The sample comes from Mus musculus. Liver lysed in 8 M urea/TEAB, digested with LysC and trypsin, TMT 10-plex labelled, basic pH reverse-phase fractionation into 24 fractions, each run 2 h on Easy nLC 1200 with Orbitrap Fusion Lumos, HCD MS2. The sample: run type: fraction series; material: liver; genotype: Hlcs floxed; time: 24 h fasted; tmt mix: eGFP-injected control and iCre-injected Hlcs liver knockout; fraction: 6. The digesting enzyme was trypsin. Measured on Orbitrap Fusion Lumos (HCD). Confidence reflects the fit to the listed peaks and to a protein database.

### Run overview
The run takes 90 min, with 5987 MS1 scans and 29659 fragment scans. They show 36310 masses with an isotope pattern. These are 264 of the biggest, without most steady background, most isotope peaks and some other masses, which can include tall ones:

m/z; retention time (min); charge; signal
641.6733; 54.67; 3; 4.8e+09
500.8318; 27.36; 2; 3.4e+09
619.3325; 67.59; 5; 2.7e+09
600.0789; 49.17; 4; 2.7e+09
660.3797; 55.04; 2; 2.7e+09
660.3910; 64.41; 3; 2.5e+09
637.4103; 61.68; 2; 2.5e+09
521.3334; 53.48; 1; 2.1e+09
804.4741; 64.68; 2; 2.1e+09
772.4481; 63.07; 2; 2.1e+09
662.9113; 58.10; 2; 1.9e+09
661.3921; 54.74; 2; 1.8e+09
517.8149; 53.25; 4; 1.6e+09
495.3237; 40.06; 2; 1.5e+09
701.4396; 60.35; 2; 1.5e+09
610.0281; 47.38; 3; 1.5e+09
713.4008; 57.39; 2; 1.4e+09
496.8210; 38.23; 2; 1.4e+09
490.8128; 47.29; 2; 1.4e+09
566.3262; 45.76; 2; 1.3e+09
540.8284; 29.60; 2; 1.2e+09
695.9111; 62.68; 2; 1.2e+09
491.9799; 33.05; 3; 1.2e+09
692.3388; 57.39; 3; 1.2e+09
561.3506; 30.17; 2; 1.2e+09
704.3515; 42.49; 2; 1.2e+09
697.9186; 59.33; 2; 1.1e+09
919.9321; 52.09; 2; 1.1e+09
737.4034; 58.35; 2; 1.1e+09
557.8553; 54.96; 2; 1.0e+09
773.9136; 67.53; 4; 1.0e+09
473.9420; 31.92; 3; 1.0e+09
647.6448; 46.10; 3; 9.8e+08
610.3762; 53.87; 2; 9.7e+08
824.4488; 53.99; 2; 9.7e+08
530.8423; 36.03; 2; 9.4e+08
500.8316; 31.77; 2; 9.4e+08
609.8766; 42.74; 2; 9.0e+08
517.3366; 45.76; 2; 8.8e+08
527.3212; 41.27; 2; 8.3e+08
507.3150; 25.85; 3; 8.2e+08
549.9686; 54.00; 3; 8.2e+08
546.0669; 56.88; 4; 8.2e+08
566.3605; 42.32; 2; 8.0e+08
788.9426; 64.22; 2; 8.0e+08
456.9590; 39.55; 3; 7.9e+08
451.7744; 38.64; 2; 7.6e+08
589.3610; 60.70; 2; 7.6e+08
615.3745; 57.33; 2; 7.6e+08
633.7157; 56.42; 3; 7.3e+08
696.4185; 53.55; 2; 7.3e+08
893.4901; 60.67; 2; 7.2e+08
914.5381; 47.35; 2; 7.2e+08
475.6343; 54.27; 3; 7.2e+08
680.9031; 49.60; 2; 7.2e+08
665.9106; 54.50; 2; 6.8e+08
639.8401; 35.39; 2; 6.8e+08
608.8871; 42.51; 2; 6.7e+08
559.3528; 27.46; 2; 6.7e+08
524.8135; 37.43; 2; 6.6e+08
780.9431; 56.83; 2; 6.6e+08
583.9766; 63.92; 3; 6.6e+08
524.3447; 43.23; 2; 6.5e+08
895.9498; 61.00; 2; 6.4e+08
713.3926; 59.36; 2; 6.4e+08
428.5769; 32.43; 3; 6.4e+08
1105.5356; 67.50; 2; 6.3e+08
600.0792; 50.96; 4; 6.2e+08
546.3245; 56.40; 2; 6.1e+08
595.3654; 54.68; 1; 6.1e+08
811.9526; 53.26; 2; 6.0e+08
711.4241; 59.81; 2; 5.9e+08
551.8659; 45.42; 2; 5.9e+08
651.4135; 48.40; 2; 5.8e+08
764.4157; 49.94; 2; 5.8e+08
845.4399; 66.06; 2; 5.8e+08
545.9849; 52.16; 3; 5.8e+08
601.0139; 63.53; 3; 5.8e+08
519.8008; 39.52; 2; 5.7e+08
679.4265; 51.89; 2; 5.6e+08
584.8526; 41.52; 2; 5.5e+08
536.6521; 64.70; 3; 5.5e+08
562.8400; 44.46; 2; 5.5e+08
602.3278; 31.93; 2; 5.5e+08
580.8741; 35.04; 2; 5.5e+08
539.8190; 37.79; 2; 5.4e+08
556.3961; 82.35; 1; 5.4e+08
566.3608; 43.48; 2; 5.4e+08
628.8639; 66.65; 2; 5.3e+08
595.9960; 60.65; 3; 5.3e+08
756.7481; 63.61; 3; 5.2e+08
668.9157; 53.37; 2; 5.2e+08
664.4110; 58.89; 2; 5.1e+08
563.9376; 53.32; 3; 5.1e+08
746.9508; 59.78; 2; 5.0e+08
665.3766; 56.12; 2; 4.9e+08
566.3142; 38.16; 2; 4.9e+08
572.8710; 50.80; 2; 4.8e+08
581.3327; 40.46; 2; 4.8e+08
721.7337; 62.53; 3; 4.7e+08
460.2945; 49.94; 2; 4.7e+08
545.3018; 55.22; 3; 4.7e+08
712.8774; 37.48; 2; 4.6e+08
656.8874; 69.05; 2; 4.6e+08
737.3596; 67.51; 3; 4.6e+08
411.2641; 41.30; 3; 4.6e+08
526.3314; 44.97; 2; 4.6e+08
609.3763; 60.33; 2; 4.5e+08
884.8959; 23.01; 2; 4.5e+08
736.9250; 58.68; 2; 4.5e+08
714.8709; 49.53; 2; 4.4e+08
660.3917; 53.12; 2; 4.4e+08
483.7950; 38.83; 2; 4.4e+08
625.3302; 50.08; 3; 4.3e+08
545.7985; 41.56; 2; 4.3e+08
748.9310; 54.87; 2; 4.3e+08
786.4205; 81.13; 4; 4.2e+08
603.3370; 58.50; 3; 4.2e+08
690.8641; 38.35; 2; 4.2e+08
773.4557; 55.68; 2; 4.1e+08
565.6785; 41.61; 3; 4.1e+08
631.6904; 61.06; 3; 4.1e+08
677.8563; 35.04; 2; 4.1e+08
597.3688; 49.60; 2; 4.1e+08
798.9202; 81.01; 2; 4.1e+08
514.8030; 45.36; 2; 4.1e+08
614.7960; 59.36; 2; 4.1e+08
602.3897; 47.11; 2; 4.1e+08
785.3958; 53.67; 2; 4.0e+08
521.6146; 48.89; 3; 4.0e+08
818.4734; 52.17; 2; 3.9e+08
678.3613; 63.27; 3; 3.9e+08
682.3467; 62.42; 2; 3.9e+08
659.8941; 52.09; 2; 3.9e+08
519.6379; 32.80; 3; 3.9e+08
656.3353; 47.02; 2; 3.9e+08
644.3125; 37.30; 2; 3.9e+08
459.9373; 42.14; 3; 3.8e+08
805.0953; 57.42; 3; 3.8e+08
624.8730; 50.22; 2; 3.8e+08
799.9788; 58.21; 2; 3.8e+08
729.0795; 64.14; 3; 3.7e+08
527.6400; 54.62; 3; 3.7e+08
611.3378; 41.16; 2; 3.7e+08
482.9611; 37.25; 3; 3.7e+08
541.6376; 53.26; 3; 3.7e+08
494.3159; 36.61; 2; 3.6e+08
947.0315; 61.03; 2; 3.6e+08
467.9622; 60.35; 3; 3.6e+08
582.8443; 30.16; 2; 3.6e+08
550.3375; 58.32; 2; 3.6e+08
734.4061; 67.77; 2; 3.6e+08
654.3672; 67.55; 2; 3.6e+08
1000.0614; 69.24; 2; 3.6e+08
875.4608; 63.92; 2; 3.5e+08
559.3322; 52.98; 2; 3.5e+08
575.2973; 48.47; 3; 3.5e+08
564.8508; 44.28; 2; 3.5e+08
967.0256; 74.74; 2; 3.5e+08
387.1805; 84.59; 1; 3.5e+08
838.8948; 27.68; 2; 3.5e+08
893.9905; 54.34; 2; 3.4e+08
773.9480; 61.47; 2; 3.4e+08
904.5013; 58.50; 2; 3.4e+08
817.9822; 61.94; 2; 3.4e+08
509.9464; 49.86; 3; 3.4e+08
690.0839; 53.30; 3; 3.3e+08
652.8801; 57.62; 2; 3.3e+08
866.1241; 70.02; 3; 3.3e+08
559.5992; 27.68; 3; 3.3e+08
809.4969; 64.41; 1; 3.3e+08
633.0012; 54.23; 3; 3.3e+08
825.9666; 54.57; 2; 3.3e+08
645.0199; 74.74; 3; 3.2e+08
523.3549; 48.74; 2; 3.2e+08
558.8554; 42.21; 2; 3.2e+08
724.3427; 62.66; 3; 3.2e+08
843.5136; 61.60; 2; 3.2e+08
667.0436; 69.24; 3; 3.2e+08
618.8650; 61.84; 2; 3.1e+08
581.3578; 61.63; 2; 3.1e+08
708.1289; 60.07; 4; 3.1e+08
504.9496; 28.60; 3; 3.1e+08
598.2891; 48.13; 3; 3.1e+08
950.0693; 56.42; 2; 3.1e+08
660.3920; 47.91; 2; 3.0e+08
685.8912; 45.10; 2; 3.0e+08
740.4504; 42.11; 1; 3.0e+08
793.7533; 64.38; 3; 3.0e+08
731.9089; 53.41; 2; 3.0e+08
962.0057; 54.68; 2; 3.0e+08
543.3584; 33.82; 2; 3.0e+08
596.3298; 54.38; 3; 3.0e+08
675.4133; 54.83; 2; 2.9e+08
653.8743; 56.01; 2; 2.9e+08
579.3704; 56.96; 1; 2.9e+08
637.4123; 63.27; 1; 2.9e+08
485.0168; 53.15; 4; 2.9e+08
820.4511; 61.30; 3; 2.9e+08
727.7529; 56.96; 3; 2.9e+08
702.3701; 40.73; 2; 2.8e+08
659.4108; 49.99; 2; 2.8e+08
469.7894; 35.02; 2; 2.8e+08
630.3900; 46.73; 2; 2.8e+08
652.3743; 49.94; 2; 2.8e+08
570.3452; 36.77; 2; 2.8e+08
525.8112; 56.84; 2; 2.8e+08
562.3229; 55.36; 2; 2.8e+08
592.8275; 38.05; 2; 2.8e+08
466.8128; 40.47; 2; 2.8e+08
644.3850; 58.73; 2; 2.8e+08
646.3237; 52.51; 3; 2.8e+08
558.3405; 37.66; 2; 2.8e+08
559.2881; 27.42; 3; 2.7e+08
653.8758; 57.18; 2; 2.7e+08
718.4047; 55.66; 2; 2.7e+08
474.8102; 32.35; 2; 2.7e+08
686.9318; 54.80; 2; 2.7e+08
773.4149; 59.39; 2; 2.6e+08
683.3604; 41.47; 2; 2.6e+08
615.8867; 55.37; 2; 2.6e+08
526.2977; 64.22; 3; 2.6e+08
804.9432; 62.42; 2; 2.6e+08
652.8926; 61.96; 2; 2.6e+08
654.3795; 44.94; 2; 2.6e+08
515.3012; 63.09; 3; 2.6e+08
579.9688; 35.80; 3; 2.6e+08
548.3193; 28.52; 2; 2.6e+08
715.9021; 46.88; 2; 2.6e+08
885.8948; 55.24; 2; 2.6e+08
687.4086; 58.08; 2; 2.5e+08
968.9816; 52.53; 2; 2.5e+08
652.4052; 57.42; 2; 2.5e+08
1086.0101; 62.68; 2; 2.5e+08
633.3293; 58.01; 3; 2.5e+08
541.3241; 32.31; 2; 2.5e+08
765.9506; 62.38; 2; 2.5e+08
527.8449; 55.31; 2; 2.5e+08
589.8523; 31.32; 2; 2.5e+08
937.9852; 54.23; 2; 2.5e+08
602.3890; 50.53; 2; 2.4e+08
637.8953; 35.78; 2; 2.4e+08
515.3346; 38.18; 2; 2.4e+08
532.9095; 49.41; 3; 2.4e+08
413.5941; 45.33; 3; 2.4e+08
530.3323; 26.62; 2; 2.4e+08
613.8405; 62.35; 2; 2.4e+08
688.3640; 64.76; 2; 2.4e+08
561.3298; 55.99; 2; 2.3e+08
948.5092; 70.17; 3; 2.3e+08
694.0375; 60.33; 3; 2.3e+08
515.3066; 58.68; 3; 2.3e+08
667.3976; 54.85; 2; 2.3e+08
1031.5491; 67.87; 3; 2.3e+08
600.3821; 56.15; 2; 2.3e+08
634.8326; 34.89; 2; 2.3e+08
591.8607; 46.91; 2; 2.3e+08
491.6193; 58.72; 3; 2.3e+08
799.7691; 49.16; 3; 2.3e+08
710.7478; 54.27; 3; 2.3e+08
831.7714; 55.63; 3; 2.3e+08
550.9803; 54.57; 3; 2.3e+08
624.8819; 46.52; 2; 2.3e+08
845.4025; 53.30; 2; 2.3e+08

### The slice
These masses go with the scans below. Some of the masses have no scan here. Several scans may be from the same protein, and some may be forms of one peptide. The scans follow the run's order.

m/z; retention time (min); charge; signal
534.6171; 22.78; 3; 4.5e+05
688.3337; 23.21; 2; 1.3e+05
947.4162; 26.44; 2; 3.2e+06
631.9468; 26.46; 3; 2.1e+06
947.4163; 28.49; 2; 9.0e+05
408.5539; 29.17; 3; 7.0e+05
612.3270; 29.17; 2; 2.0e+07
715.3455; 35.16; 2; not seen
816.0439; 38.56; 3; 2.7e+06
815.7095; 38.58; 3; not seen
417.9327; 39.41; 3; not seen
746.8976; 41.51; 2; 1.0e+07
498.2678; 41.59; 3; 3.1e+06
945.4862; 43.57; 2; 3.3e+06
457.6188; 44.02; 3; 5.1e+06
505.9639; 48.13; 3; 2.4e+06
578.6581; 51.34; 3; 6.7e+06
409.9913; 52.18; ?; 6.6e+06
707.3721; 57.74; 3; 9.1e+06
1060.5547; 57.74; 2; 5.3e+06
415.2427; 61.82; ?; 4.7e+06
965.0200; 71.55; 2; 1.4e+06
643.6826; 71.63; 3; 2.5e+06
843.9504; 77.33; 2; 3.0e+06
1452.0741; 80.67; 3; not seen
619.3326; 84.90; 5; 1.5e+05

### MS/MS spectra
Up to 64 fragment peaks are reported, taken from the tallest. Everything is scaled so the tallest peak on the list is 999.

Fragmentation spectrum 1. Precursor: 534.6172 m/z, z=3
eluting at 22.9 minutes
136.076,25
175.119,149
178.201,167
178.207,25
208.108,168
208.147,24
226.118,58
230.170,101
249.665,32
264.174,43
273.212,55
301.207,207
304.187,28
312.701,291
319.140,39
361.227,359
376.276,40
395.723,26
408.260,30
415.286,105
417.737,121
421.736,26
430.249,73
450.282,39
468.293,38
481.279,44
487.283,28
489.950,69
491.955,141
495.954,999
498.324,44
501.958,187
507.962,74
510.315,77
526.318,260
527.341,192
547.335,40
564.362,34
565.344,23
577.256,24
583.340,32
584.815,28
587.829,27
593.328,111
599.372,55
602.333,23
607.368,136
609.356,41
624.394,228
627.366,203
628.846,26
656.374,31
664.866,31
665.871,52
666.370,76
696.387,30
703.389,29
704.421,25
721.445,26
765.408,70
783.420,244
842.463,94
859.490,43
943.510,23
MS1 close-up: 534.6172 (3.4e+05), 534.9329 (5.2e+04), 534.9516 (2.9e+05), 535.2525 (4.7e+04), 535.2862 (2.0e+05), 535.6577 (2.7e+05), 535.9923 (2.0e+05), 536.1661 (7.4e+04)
Fragment matches: none made
Likeliest peptide: none found

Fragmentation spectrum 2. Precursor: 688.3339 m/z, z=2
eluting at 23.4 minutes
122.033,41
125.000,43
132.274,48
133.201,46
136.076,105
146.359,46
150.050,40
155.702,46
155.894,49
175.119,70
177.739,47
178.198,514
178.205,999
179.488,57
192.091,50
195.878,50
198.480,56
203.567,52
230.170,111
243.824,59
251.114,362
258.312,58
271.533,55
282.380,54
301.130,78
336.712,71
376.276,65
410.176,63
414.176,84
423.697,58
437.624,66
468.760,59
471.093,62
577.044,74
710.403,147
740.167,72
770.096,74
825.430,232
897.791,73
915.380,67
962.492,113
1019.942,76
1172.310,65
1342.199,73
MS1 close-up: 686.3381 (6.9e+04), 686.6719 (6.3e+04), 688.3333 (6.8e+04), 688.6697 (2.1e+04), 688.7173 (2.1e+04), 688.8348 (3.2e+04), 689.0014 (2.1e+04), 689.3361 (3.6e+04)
Fragment matches:
ion	m/z
b2	251.114
y5	825.430
y4	710.403
y6	962.492
cleaved tag	230.170
imm(Y)	136.076
b3	414.176
y1	376.276
Likeliest peptide: [+42.0106]-AHYHDNYGK[+229.1629], 0.99

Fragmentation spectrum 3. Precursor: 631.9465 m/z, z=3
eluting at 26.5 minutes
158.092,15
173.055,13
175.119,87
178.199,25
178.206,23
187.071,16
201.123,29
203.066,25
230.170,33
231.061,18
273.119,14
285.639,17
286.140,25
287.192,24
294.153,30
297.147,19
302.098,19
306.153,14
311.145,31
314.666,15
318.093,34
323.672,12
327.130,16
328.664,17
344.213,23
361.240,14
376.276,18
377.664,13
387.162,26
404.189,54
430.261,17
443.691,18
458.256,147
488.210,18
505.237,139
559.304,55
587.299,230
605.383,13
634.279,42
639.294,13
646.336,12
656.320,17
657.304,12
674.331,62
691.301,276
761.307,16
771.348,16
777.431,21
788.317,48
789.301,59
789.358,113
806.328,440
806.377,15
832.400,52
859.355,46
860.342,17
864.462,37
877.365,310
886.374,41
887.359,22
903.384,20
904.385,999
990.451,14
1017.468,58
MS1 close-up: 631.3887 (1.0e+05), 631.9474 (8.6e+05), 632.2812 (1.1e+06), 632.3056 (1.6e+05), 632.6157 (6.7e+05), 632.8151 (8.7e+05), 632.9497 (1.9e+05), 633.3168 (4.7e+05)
Fragment matches:
ion	m/z
b7	904.385
y8	806.328
y9	877.365
y7	691.301
b4	587.299
b3	458.256
y5	505.237
b6	789.358
y1	175.119
b5	674.331
y8-NH3	789.301
b8	1017.468
a4	559.304
y4	404.189
y8-H2O	788.317
y9-H2O	859.355
y6	634.279
b7-H2O	886.374
internal SDD	318.093
cleaved tag	230.170
y4-NH3	387.162
internal SD	203.066
b1	287.192
b2	344.213
b7-NH3	887.359
internal N[+0.9840]GE	302.098
internal DD	231.061
y5-NH3	488.210
b5-H2O	656.320
a3	430.261
y9-NH3	860.342
internal AN[+0.9840]	187.071
b6-H2O	771.348
y1-NH3	158.092
y10	990.451
y2-NH3	273.119
internal N[+0.9840]G	173.055
a5	646.336
b5-NH3	657.304
Likeliest peptide: [+229.1629]-GGNESDDLAN[+0.9840]GETGGDR, 0.99

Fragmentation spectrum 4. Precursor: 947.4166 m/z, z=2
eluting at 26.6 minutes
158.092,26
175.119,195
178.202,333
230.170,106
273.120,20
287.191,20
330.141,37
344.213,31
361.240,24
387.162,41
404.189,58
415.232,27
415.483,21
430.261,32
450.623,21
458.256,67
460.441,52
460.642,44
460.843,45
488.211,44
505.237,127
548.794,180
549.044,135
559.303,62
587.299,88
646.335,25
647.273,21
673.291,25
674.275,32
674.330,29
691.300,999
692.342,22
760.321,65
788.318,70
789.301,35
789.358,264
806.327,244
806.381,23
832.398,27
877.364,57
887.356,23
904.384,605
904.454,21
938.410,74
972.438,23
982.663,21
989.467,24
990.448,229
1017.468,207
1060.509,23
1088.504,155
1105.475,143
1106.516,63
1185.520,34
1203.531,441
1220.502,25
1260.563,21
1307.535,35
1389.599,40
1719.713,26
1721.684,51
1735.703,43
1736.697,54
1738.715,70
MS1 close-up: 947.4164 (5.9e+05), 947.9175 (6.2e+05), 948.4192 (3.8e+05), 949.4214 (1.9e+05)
The same neutral mass as scan 3, at another charge and at about the same time. Shared peaks include that scan's b8, y1, y4, y5, y7, y8, y9 and y10.
Fragment matches:
ion	m/z
y7	691.300
b7	904.384
b10	1203.531
b6	789.358
y8	806.327
y10	990.448
b8	1017.468
y1	175.119
b9	1088.504
y11	1105.475
y5	505.237
cleaved tag	230.170
b4	587.299
prec-H2O++	938.410
y8-H2O	788.318
b3	458.256
a4	559.303
y4	404.189
y9	877.364
y5-NH3	488.211
y4-NH3	387.162
b12	1389.599
y3-NH3	330.141
y8-NH3	789.301
y13	1307.535
b10-H2O	1185.520
a3	430.261
y7-NH3	674.275
b2	344.213
b5	674.330
y1-NH3	158.092
b16	1719.713
y7-H2O	673.291
a5	646.335
y12	1220.502
a8	989.467
a9	1060.509
y10-H2O	972.438
b7-NH3	887.356
b11	1260.563
b1	287.191
y2-NH3	273.120
Likeliest peptide: [+229.1629]-GGNESDDLAN[+0.9840]GETGGDR, 0.99

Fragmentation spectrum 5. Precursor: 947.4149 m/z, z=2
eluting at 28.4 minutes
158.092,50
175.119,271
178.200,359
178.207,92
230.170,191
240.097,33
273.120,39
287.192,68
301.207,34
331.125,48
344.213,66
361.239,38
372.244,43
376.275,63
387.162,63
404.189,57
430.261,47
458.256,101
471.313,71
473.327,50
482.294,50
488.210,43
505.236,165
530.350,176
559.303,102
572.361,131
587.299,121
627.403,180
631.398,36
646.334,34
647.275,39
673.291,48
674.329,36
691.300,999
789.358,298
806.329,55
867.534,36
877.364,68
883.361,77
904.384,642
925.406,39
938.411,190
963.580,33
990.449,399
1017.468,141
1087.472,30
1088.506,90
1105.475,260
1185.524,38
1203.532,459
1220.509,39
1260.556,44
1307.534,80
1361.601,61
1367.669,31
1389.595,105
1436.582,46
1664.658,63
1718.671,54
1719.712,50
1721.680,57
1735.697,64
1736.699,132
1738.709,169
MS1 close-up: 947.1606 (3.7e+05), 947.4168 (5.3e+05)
Same neutral mass as scan 3, at another charge, but 2 min later. Shared peaks include scan 3's b8, y1, y4, y5, y7, y8, y9 and y10.
Fragment matches:
ion	m/z
y7	691.300
b7	904.384
b10	1203.532
y10	990.449
b6	789.358
y1	175.119
y11	1105.475
cleaved tag	230.170
prec-H2O++	938.411
y5	505.236
b8	1017.468
b4	587.299
b12	1389.595
a4	559.303
b3	458.256
b9	1088.506
y13	1307.534
y9	877.364
b1	287.192
b2	344.213
y4-NH3	387.162
a12	1361.601
y4	404.189
y8	806.329
y1-NH3	158.092
b16	1719.712
y7-H2O	673.291
internal NES	331.125
a3	430.261
y14	1436.582
b11	1260.556
y5-NH3	488.210
y12	1220.509
y2-NH3	273.120
b10-H2O	1185.524
b5	674.329
a5	646.334
y11-H2O	1087.472
Likeliest peptide: [+229.1629]-GGNESDDLAN[+0.9840]GETGGDR, 0.99

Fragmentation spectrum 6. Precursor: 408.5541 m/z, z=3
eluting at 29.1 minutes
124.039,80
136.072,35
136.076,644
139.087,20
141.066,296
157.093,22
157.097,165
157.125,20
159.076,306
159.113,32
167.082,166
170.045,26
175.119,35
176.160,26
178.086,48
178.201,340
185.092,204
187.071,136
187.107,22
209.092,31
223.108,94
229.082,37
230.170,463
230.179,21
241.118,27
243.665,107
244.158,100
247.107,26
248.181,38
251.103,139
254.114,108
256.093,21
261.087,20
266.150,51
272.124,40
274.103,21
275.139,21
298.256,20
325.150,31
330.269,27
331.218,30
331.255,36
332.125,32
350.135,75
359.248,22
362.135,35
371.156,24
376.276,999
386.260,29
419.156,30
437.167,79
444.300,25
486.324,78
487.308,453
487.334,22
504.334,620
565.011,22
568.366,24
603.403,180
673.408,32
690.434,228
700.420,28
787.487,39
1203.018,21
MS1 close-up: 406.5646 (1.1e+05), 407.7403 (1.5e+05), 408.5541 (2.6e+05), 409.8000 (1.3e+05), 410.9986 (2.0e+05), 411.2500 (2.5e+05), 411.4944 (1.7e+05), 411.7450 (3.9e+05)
Fragment matches:
ion	m/z
y1	376.276
imm(Y)	136.076
y2	504.334
cleaved tag	230.170
y2-NH3	487.308
a2	159.076
y4	690.434
internal SP	185.092
y3	603.403
internal SP-H2O	167.082
internal SP-CO	157.097
internal YS	251.103
b2	187.071
internal SPS-H2O	254.114
y2-NH3++	244.158
internal YS-CO	223.108
b4	437.167
y2-H2O	486.324
b3	350.135
internal SPS	272.124
y5	787.487
internal SV-CO	159.113
y4-NH3	673.408
b3-H2O	332.125
b4-H2O	419.156
y1-NH3	359.248
internal SV	187.107
Likeliest peptide: GEYSPSVQK[+229.1629], 0.99

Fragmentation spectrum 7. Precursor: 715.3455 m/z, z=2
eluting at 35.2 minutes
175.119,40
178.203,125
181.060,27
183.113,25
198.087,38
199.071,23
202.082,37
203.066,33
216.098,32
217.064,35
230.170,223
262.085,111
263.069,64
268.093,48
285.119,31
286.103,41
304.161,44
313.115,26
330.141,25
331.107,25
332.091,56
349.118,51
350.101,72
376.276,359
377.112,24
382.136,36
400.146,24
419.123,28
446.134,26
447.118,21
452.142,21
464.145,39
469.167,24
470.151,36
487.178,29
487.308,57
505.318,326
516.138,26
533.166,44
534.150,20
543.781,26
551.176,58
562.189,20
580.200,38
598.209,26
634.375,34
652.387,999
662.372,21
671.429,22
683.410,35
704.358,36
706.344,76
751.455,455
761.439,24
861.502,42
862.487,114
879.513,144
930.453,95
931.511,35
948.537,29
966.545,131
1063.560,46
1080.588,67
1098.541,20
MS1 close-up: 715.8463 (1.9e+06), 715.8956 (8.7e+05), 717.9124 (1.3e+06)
Fragment matches:
ion	m/z
y3	652.387
y4	751.455
y1	376.276
y2	505.318
cleaved tag	230.170
y5	879.513
y6	966.545
y5-NH3	862.487
internal M[+15.9949]N	262.085
prec-H2O++	706.344
b3	350.101
y7	1080.588
internal DM[+15.9949]	263.069
b5	551.176
y2-H2O	487.308
b3-H2O	332.091
internal M[+15.9949]NS	349.118
y7-NH3	1063.560
b5-H2O	533.166
y5-H2O	861.502
b3-CH4SO	286.103
b4	464.145
internal SQ-H2O	198.087
internal NS	202.082
y3-H2O	634.375
b2	203.066
internal SQ	216.098
b5-CH4SO	487.178
y6-H2O	948.537
b4-H2O	446.134
internal NSQ	330.141
internal M[+15.9949]NS-H2O	331.107
b4-CH4SO	400.146
internal DM[+15.9949]N	377.112
b4-NH3	447.118
b5-NH3	534.150
Likeliest peptide: SDM[+15.9949]NSQVFEK[+229.1629], 0.99

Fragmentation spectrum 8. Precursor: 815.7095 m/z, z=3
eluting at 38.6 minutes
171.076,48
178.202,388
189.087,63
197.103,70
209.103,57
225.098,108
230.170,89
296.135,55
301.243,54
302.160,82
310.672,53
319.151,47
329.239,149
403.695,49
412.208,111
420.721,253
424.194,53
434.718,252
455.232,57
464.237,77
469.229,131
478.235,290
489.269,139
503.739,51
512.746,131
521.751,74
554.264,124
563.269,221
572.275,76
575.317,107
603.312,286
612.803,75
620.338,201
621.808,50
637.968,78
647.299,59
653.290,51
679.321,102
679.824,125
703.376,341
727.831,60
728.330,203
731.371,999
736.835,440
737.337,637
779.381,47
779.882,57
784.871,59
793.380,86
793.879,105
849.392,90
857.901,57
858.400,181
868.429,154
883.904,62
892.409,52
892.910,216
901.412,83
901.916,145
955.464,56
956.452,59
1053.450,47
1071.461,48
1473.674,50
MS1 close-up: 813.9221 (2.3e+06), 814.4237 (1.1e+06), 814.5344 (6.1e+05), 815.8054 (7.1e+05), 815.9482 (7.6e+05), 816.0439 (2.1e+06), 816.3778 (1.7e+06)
Fragment matches:
ion	m/z
b4	731.371
b11++ 13C	737.337
b11++	736.835
a4	703.376
b6++	478.235
b3	603.312
b5++	434.718
b8-H2O++	563.269
b5	868.429
b1	329.239
b14++ 13C	901.916
b2	489.269
b6-H2O++	469.229
b7-H2O++	512.746
b10++ 13C	679.824
internal HS	225.098
a3	575.317
b12++ 13C	793.879
b10++	679.321
b13-NH3++	849.392
cleaved tag	230.170
b12++	793.380
b14++	901.412
b8++	572.275
b9-H2O++	612.803
b7++	521.751
internal HS-CO	197.103
y2-H2O	189.087
b11-H2O++	727.831
b12-NH3++	784.871
internal HA	209.103
b13++	857.901
b6	955.464
internal SHA	296.135
a1	301.243
internal SHAQ	424.194
b14-H2O++	892.409
b9++	621.808
y10-NH3	1071.461
Likeliest peptide: [+229.1629]-VC[+57.0215]NQHSSTVDDIESHAQTST, 0.99

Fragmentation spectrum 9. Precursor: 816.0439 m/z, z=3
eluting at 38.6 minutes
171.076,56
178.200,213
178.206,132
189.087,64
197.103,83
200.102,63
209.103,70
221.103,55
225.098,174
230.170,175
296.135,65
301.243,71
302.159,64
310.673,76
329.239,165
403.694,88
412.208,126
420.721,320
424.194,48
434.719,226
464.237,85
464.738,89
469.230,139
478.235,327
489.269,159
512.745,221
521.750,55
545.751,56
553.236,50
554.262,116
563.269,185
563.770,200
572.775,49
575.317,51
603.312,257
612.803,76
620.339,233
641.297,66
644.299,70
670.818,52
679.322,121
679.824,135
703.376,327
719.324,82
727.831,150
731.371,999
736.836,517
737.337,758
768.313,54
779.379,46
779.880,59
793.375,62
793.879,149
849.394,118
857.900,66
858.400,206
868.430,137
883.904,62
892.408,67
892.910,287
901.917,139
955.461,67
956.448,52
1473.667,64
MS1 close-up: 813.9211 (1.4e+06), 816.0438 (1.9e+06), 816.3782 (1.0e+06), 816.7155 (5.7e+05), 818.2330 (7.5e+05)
Fragment matches:
ion	m/z
b4	731.371
b11++ 13C	737.337
b11++	736.836
b6++	478.235
a4	703.376
b14-H2O++ 13C	892.910
b3	603.312
b5++	434.719
b7-H2O++	512.745
b13++ 13C	858.400
b8-H2O++ 13C	563.770
b8-H2O++	563.269
cleaved tag	230.170
internal HS	225.098
b1	329.239
b2	489.269
b11-H2O++	727.831
b12++ 13C	793.879
b6-H2O++	469.230
b5	868.430
b10++ 13C	679.824
b10++	679.322
internal HS-CO	197.103
b9-H2O++	612.803
a1	301.243
internal HA	209.103
y6	644.299
b6	955.461
b14-H2O++	892.408
b13++	857.900
internal SHA	296.135
y2-H2O	189.087
internal AQ	200.102
b12++	793.375
b7++	521.750
a3	575.317
internal SHAQ	424.194
Likeliest peptide: [+229.1629]-VC[+57.0215]NQHSSTVDDIESHAQTST with an M+1 precursor, 0.99

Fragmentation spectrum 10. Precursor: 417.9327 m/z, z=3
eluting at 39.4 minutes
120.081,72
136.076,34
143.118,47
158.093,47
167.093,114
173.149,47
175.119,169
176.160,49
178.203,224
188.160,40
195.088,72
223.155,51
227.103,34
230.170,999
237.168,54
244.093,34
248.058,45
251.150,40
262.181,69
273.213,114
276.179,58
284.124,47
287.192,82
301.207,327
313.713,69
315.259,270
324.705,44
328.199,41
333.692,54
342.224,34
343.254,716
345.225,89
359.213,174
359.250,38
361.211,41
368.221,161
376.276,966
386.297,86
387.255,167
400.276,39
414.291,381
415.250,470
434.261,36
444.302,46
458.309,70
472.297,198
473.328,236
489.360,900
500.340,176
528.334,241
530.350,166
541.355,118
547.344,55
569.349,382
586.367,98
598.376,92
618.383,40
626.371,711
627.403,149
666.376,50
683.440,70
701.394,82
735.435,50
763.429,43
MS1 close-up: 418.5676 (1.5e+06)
Fragment matches:
ion	m/z
cleaved tag	230.170
y1	376.276
y2	489.360
b1	343.254
b4	626.371
b3	569.349
a1	315.259
a3	541.355
internal GH-CO	167.093
a4	598.376
internal GH	195.088
y4	683.440
y3++	313.713
internal HL-CO	223.155
a5	735.435
internal PEG	284.124
b5	763.429
internal HL	251.150
y1-NH3	359.250
y4++	342.224
internal PE	227.103
Likeliest peptide: [+229.1629]-LPEGHLK[+229.1629], 0.70; else [+229.1629]-ELPGHLK[+229.1629], 0.30

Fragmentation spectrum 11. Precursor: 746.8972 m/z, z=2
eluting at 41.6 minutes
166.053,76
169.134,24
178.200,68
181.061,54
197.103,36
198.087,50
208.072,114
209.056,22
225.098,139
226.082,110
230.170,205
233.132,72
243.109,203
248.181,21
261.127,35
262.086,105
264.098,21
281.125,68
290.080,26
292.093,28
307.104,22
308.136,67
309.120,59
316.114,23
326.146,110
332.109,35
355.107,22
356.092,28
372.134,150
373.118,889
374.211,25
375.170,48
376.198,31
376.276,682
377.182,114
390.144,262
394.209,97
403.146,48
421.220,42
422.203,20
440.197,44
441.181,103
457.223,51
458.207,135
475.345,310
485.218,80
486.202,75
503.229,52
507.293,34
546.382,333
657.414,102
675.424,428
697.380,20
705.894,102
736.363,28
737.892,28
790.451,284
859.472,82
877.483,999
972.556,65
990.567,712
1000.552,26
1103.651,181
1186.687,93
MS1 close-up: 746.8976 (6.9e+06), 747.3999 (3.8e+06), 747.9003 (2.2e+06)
Fragment matches:
ion	m/z
y6	877.483
b3-NH3	373.118
y7	990.567
y1	376.276
y4	675.424
y3	546.382
y2	475.345
y5	790.451
b3	390.144
cleaved tag	230.170
b2	243.109
y8	1103.651
b3-H2O	372.134
b2-H2O	225.098
b3-CH4SO	326.146
b2-NH3	226.082
internal NM[+15.9949]	262.086
y4-H2O	657.414
y9-CH4SO	1186.687
y6-H2O	859.472
b4-H2O	485.218
b4-NH3	486.202
internal M[+15.9949]I-CO	233.132
y7-H2O	972.556
b4	503.229
internal SDEA	403.146
internal NM[+15.9949]I	375.170
internal SDE	332.109
internal M[+15.9949]I	261.127
prec-H2O++	737.892
internal M[+15.9949]IL	374.211
internal DEA	316.114
Likeliest peptide: QNM[+15.9949]ILSDEAVK[+229.1629], 0.99

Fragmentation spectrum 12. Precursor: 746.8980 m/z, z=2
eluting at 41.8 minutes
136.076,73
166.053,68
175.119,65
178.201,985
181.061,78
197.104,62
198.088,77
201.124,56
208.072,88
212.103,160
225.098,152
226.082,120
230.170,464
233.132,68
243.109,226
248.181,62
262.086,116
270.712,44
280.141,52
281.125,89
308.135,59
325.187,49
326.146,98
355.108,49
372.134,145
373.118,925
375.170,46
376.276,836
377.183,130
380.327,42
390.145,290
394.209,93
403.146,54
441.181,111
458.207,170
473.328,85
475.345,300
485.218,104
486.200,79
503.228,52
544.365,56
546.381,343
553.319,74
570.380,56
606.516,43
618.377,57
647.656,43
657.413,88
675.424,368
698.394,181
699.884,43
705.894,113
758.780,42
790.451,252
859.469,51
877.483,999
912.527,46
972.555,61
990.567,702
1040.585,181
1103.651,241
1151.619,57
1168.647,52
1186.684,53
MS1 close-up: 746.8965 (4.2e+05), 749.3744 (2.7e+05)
The same precursor as scan 11 and at about the same time. Recurring here: that scan's y1, y2, y3, y4, y5, y6, y7 and y8.
Fragment matches:
ion	m/z
y6	877.483
b3-NH3	373.118
y1	376.276
y7	990.567
cleaved tag	230.170
y4	675.424
y3	546.381
y2	475.345
b3	390.145
y5	790.451
y8	1103.651
b2	243.109
b2-H2O	225.098
b3-H2O	372.134
b2-NH3	226.082
internal NM[+15.9949]	262.086
b4-H2O	485.218
b3-CH4SO	326.146
y4-H2O	657.413
b4-NH3	486.200
y7-H2O	972.555
internal LS	201.124
internal SDEA	403.146
y9-CH4SO	1186.684
b4	503.228
y6-H2O	859.469
internal NM[+15.9949]I	375.170
Likeliest peptide: QNM[+15.9949]ILSDEAVK[+229.1629], 0.99

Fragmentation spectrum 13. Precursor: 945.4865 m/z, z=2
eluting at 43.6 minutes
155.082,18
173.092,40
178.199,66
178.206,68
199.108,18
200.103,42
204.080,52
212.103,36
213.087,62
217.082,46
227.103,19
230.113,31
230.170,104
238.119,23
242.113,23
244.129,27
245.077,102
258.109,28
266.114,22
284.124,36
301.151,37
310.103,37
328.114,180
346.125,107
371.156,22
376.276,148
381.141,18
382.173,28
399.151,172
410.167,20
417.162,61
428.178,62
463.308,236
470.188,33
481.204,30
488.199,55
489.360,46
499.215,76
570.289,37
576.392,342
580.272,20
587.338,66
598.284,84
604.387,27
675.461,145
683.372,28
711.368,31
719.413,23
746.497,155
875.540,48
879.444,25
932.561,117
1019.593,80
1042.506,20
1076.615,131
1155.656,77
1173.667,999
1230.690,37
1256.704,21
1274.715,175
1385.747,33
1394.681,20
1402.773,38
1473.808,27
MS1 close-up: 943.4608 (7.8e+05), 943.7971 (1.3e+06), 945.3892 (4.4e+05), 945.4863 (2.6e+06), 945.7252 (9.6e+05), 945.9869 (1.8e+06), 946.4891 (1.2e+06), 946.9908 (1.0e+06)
Fragment matches:
ion	m/z
y10	1173.667
y3	576.392
y2	463.308
b3-H2O	328.114
y11	1274.715
b4-H2O	399.151
y5	746.497
y1	376.276
y4	675.461
y9	1076.615
y7	932.561
b3	346.125
cleaved tag	230.170
b2	245.077
y8	1019.593
y10-H2O	1155.656
internal PGSGEA	499.215
y10++	587.338
internal PGSGE	428.178
b4	417.162
b5	488.199
y6	875.540
a2	217.082
internal AQ	200.103
internal TA	173.092
y12	1402.773
internal AQT	301.151
internal QT-H2O	212.103
y12-NH3	1385.747
b5-H2O	470.188
internal QT	230.113
internal GEA	258.109
internal TAA	244.129
y13	1473.808
internal PGS	242.113
y11-H2O	1256.704
internal TP	199.108
internal PG	155.082
Likeliest peptide: DETAAQTPGSGEAVLSK[+229.1629], 0.99

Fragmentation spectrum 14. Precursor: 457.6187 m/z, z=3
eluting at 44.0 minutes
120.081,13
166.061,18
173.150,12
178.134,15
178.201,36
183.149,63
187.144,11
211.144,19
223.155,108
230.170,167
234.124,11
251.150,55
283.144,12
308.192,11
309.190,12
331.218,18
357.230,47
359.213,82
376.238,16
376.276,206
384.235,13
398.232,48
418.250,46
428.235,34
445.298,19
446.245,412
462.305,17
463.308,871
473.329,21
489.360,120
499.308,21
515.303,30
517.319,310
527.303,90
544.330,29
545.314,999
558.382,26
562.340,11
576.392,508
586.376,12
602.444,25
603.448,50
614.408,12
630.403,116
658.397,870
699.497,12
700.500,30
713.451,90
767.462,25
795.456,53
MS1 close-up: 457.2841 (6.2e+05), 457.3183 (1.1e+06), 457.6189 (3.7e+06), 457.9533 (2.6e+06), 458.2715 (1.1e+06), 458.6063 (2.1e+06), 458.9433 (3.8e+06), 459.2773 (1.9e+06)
Fragment matches:
ion	m/z
b3	545.314
y2	463.308
b4	658.397
y3	576.392
b2	446.245
a3	517.319
y1	376.276
cleaved tag	230.170
a4	630.403
y2-H2O++	223.155
y4	713.451
b3-H2O	527.303
b1	359.213
internal IH	251.150
b5	795.456
b5++	398.232
y4++	357.230
a2	418.250
b2-H2O	428.235
y3-H2O	558.382
a5	767.462
y2-H2O	445.298
a1	331.218
Likeliest peptide: [+229.1629]-ESVIHISK[+229.1629], 0.99

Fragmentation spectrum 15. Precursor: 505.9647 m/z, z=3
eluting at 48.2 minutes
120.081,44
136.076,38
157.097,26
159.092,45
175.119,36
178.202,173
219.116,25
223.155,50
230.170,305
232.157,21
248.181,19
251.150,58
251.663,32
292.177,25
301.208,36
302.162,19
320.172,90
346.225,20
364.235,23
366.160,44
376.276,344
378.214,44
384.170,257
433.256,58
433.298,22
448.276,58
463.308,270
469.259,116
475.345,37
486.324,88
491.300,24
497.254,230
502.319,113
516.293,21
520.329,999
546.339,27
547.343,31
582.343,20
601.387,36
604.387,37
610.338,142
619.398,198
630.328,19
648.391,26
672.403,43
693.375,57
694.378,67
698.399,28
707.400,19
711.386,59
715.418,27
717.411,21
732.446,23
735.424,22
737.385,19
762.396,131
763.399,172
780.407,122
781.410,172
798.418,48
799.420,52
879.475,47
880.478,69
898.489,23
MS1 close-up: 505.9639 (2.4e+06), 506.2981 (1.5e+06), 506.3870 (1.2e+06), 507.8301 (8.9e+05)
Fragment matches:
ion	m/z
y3	520.329
y1	376.276
cleaved tag	230.170
y2	463.308
b3	384.170
b4	497.254
y4	619.398
b5	610.338
b7-H2O	780.407
a4	469.259
y3-H2O	502.319
b3-CH4SO	320.172
b6	711.386
b4-CH4SO	433.256
internal HI	251.150
b6-H2O	693.375
y2-H2O++	223.155
b7	798.418
b8-H2O	879.475
b3-H2O	366.160
y4-H2O	601.387
y3-H2O++	251.663
b5-CH4SO	546.339
internal VG	157.097
a2	219.116
internal HIL	364.235
y2++	232.157
a5	582.343
Likeliest peptide: M[+15.9949]VHILTSVVGSK[+229.1629], 0.90; else MVH[+15.9949]ILTSVVGSK[+229.1629], 0.05

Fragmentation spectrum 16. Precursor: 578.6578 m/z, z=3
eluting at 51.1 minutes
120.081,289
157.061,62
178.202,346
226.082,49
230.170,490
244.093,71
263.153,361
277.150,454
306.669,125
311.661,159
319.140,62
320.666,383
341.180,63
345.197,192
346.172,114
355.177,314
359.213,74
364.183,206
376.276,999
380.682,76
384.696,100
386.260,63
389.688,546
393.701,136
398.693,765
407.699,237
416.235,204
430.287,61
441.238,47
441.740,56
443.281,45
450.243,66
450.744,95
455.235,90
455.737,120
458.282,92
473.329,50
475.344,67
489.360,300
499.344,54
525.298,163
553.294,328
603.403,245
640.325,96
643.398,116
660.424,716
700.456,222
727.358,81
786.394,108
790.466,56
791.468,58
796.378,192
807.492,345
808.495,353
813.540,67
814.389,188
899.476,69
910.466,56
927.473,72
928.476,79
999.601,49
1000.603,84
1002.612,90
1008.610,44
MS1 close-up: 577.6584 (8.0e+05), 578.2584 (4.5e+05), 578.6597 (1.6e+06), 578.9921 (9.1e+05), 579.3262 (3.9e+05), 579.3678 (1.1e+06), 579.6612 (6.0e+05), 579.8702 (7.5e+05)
Fragment matches:
ion	m/z
y1	376.276
b6-H2O++	398.693
y4	660.424
cleaved tag	230.170
b3++	277.150
b4++	320.666
y5 13C	808.495
y5	807.492
b3	553.294
b5-H2O++	355.177
y2	489.360
imm(F)	120.081
y3	603.403
b6++	407.699
b5++	364.183
b2	416.235
b6-H2O	796.378
b6	814.389
a3	525.298
b4-H2O++	311.661
y4-NH3	643.398
a6	786.394
b4	640.325
b7-H2O++	455.235
b5	727.358
b7 13C	928.476
b1	359.213
b7	927.473
a7	899.476
internal FGN	319.140
y5-NH3	790.466
Likeliest peptide: [+229.1629]-EGHSSSLFGNIK[+229.1629], 0.99

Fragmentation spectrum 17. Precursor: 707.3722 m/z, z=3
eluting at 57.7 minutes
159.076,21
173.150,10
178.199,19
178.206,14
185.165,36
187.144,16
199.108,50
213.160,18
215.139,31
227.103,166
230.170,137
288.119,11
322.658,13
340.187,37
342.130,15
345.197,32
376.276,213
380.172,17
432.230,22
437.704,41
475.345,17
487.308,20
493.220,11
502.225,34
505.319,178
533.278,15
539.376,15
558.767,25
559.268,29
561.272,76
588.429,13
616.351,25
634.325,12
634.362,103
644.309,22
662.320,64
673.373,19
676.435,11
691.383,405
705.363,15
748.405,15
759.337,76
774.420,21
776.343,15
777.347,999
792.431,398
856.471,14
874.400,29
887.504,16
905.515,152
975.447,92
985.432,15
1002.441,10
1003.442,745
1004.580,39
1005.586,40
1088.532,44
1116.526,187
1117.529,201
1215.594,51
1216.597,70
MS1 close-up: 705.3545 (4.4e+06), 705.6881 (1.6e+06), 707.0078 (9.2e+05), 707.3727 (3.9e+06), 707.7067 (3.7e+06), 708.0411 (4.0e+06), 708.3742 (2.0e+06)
Fragment matches:
ion	m/z
b5	777.347
b7	1003.442
y4	691.383
y5	792.431
y1	376.276
b8 13C	1117.529
b8	1116.526
y2	505.319
internal PE	227.103
y6	905.515
cleaved tag	230.170
y3	634.362
a7	975.447
b3	561.272
b5-H2O	759.337
b9 13C	1216.597
b4	662.320
b9	1215.594
internal PE-CO	199.108
a8	1088.532
y7 13C	1005.586
y7	1004.580
internal PEL	340.187
internal LV-CO	185.165
b1	345.197
internal IT	215.139
b6	874.400
y3-H2O	616.351
b2	432.230
b4-H2O	644.309
y5-H2O	774.420
internal TG	159.076
y2-H2O	487.308
y4-H2O	673.373
internal LV	213.160
y6-H2O	887.504
internal IT-CO	187.144
a3	533.278
b7-H2O	985.432
internal DPE	342.130
a4	634.325
internal TGE	288.119
Likeliest peptide: [+229.1629]-DSETDPELVITGEEK[+229.1629], 0.99

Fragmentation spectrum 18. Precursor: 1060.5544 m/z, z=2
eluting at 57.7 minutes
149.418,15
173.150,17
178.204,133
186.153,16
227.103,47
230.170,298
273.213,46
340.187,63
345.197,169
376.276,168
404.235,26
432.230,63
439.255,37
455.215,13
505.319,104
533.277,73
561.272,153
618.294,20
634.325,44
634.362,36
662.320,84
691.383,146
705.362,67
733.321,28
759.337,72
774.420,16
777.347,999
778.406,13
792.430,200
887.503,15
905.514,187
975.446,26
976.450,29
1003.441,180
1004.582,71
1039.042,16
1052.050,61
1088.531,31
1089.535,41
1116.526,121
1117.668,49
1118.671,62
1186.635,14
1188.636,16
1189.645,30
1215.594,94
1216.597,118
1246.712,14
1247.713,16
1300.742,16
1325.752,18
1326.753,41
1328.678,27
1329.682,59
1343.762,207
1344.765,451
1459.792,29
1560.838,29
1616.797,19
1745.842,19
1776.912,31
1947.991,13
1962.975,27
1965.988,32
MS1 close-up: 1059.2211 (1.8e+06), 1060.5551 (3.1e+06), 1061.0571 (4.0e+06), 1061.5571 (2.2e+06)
Same neutral mass as scan 17, at another charge and at about the same time. Shared peaks include scan 17's b9, y1, y2, y3, y4, y5, y6 and y7.
Fragment matches:
ion	m/z
b5	777.347
cleaved tag	230.170
y10	1343.762
y5	792.430
y6	905.514
b7	1003.441
b1	345.197
y1	376.276
b3	561.272
y4	691.383
b8	1116.526
b9 13C	1216.597
y2	505.319
b9	1215.594
b4	662.320
a3	533.277
b5-H2O	759.337
y7	1004.582
b2	432.230
internal PEL	340.187
y8 13C	1118.671
prec-NH3++	1052.050
y8	1117.668
internal PE	227.103
a4	634.325
a8 13C	1089.535
internal PELV	439.255
y3	634.362
a8	1088.531
a7 13C	976.450
b10	1328.678
a7	975.446
a2	404.235
y10-H2O	1325.752
y9 13C	1247.713
y5-H2O	774.420
y6-H2O	887.503
y9	1246.712
internal DPEL	455.215
Likeliest peptide: [+229.1629]-DSETDPELVITGEEK[+229.1629], 0.99

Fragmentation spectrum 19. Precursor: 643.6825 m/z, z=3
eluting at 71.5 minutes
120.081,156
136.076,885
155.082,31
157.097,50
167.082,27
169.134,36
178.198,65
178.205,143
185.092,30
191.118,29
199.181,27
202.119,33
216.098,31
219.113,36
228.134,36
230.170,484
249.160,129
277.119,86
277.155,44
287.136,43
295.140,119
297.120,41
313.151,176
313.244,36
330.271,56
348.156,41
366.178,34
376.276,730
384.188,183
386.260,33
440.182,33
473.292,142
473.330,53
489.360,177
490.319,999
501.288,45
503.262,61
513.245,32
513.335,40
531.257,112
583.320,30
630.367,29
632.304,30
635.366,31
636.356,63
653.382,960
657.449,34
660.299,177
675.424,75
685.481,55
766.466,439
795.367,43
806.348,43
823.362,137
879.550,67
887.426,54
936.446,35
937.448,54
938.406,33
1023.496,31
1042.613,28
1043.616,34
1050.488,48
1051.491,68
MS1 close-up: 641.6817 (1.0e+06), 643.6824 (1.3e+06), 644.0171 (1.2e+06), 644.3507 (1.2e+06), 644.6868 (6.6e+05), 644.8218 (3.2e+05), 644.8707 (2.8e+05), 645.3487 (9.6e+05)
Fragment matches:
ion	m/z
y2	490.319
y3	653.382
imm(Y)	136.076
y1	376.276
cleaved tag	230.170
y4	766.466
internal PSQA	384.188
internal PSQAFE	660.299
internal PSQ	313.151
imm(F)	120.081
y2-NH3	473.292
internal YI-CO	249.160
internal PSQ-H2O	295.140
internal PSQAF	531.257
internal FE	277.119
y5	879.550
y3-NH3	636.356
b9	887.426
internal PS-CO	157.097
b10	1050.488
internal YI	277.155
internal SQA	287.136
internal AFE	348.156
internal AF	219.113
b3	228.134
y6 13C	1043.616
internal FEY	440.182
internal SQ	216.098
internal PS	185.092
internal AF-CO	191.118
y6	1042.613
internal PS-H2O	167.082
Likeliest peptide: GGLPSQAFEYILYNK[+229.1629], 0.99

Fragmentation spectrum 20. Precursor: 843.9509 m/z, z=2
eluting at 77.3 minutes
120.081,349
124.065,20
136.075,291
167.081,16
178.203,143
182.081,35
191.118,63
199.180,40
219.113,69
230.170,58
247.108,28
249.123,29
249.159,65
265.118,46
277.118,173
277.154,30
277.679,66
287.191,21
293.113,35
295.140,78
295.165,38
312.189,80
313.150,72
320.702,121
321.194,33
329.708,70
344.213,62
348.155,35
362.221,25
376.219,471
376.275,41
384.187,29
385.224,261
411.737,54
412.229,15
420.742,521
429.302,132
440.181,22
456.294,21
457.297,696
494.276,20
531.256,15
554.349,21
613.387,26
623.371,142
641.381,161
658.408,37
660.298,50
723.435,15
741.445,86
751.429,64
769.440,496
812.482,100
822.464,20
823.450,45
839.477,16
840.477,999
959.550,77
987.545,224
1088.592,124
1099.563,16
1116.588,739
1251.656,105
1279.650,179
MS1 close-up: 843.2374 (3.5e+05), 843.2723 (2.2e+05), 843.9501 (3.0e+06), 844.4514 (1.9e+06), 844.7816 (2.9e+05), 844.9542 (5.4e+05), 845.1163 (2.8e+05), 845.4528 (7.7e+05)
Fragment matches:
ion	m/z
b7	840.477
b9	1116.588
b3	457.297
b6	769.440
imm(F)	120.081
imm(Y)	136.075
b8	987.545
b10	1279.650
internal FE	277.118
b5	641.381
b5-H2O	623.371
a3	429.302
a9	1088.592
a10	1251.656
a7	812.482
a6	741.445
internal PSQ-H2O	295.140
a8	959.550
internal PSQ	313.150
internal AF	219.113
b6-H2O	751.429
internal AF-CO	191.118
b2	344.213
cleaved tag	230.170
internal PSQAFE	660.298
internal EY-CO	265.118
b7-NH3	823.450
y2	295.165
y1	182.081
internal EY	293.113
internal AFE	348.155
y2-H2O	277.154
internal FE-CO	249.123
internal PSQA	384.187
a5	613.387
internal FEY	440.181
b4	554.349
b1	287.191
b7-H2O	822.464
b9-NH3	1099.563
internal PSQAF	531.256
Likeliest peptide: [+229.1629]-GGLPSQAFEYILY, 0.99

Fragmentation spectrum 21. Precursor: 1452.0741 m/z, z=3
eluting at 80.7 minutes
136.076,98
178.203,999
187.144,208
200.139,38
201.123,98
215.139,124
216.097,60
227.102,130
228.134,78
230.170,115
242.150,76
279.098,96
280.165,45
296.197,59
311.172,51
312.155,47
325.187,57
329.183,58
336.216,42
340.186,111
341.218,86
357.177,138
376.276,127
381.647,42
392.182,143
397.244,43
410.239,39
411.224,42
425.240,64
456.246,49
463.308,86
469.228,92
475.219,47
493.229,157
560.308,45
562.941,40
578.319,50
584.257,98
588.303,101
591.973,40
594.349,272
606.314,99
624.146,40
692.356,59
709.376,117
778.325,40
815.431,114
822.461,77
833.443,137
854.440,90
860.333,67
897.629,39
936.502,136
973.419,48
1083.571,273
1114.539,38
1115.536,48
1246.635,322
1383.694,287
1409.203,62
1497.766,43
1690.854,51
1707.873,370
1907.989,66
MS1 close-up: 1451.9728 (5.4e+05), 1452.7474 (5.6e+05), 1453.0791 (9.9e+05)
Fragment matches:
ion	m/z
y12	1707.873
y8	1246.635
y9	1383.694
y7	1083.571
y3	594.349
a2	187.144
b4	493.229
internal LYD	392.182
internal DIQ	357.177
b7	833.443
y6	936.502
internal PE	227.102
y1	376.276
b2	215.139
y4	709.376
cleaved tag	230.170
b7-H2O	815.431
internal LPE	340.186
b5-H2O	588.303
b5	606.314
internal LS	201.123
imm(Y)	136.076
internal PEIED	584.257
internal YD	279.098
internal PEIE	469.228
y12++	854.440
y2	463.308
internal IQV	341.218
internal QV	228.134
y5	822.461
internal IQ	242.150
y14	1907.989
internal SQ	216.097
y9++	692.356
internal LSQ	329.183
internal LPN	325.187
y12-NH3	1690.854
internal LSQ-H2O	311.172
a5	578.319
internal DIQV	456.246
b4-H2O	475.219
internal QV-CO	200.139
Likeliest peptide: TLYDIQVLSLSQLPEIEDM[+15.9949]EISLPNIHYFNIDMSK[+229.1629], 0.85

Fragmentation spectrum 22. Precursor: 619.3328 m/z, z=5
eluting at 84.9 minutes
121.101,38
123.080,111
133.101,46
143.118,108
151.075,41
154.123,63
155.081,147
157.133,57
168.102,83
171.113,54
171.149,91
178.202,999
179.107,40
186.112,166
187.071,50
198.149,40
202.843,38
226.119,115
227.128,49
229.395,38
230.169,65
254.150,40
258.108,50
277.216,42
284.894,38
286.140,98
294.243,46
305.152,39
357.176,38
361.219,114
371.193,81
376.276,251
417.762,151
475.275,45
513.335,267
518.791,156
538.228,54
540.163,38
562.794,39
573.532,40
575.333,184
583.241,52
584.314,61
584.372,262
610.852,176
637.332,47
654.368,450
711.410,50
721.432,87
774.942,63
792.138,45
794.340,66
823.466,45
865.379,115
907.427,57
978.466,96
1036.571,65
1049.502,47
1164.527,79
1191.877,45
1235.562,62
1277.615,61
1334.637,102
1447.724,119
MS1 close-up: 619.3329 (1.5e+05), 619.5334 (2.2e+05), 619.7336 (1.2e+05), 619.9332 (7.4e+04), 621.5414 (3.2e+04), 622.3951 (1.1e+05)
Fragment matches: none made
Likeliest peptide: none found

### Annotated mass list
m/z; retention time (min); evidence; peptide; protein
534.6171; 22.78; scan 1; not assigned; -
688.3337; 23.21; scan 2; [+42.0106]-AHYHDNYGK[+229.1629]; Uox
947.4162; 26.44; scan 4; [+229.1629]-GGNESDDLAN[+0.9840]GETGGDR; Mia3
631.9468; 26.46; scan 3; [+229.1629]-GGNESDDLAN[+0.9840]GETGGDR; Mia3
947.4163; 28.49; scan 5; [+229.1629]-GGNESDDLAN[+0.9840]GETGGDR; Mia3
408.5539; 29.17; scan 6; GEYSPSVQK[+229.1629]; Uox
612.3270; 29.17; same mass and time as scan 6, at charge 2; GEYSPSVQK[+229.1629]; Uox
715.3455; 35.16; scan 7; SDM[+15.9949]NSQVFEK[+229.1629]; Mia3
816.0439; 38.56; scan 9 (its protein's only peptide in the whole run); [+229.1629]-VC[+57.0215]NQHSSTVDDIESHAQTST with an M+1 precursor; Pitpnc1 (rests on one peptide)
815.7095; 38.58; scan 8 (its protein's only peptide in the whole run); [+229.1629]-VC[+57.0215]NQHSSTVDDIESHAQTST; Pitpnc1 (rests on one peptide)
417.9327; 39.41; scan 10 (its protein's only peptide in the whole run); [+229.1629]-LPEGHLK[+229.1629] (uncertain); Hspa12a, if the peptide is right (rests on one peptide)
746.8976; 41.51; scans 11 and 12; QNM[+15.9949]ILSDEAVK[+229.1629]; Mia3
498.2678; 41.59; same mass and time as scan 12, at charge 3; QNM[+15.9949]ILSDEAVK[+229.1629]; Mia3
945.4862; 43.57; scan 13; DETAAQTPGSGEAVLSK[+229.1629]; Mia3
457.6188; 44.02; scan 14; [+229.1629]-ESVIHISK[+229.1629]; Mia3 (or a close relative)
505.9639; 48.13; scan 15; M[+15.9949]VHILTSVVGSK[+229.1629] (site uncertain); Atxn2
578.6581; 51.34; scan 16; [+229.1629]-EGHSSSLFGNIK[+229.1629]; Man1a1
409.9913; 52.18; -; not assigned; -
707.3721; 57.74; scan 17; [+229.1629]-DSETDPELVITGEEK[+229.1629]; Mia3
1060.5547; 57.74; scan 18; [+229.1629]-DSETDPELVITGEEK[+229.1629]; Mia3
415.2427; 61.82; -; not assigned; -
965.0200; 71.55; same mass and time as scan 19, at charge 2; GGLPSQAFEYILYNK[+229.1629]; Ctsh
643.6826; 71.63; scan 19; GGLPSQAFEYILYNK[+229.1629]; Ctsh
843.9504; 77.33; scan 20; [+229.1629]-GGLPSQAFEYILY; Ctsh
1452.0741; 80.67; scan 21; TLYDIQVLSLSQLPEIEDM[+15.9949]EISLPNIHYFNIDMSK[+229.1629]; Uox
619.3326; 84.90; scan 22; not assigned; -

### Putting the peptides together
- Scans 2, 6 and 21: 3 peptides of Uricase (Uox, P25688). These scans cover residues 2-10 and 228-271 of its 303 residues.
- Scans 3, 4, 5, 7, 11, 12, 13, 14, 17 and 18: 6 peptides of Transport and Golgi organization protein 1 homolog (Mia3, Q8BI84). These scans cover residues 440-454, 515-522, 732-741, 811-827, 1281-1291 and 1454-1470 of its 1930 residues. 1 of the peptides could also come from a close relative.
- Scans 19 and 20: 2 peptides of Pro-cathepsin H (Ctsh, P49935). These scans cover residues 181-195 of its 333 residues.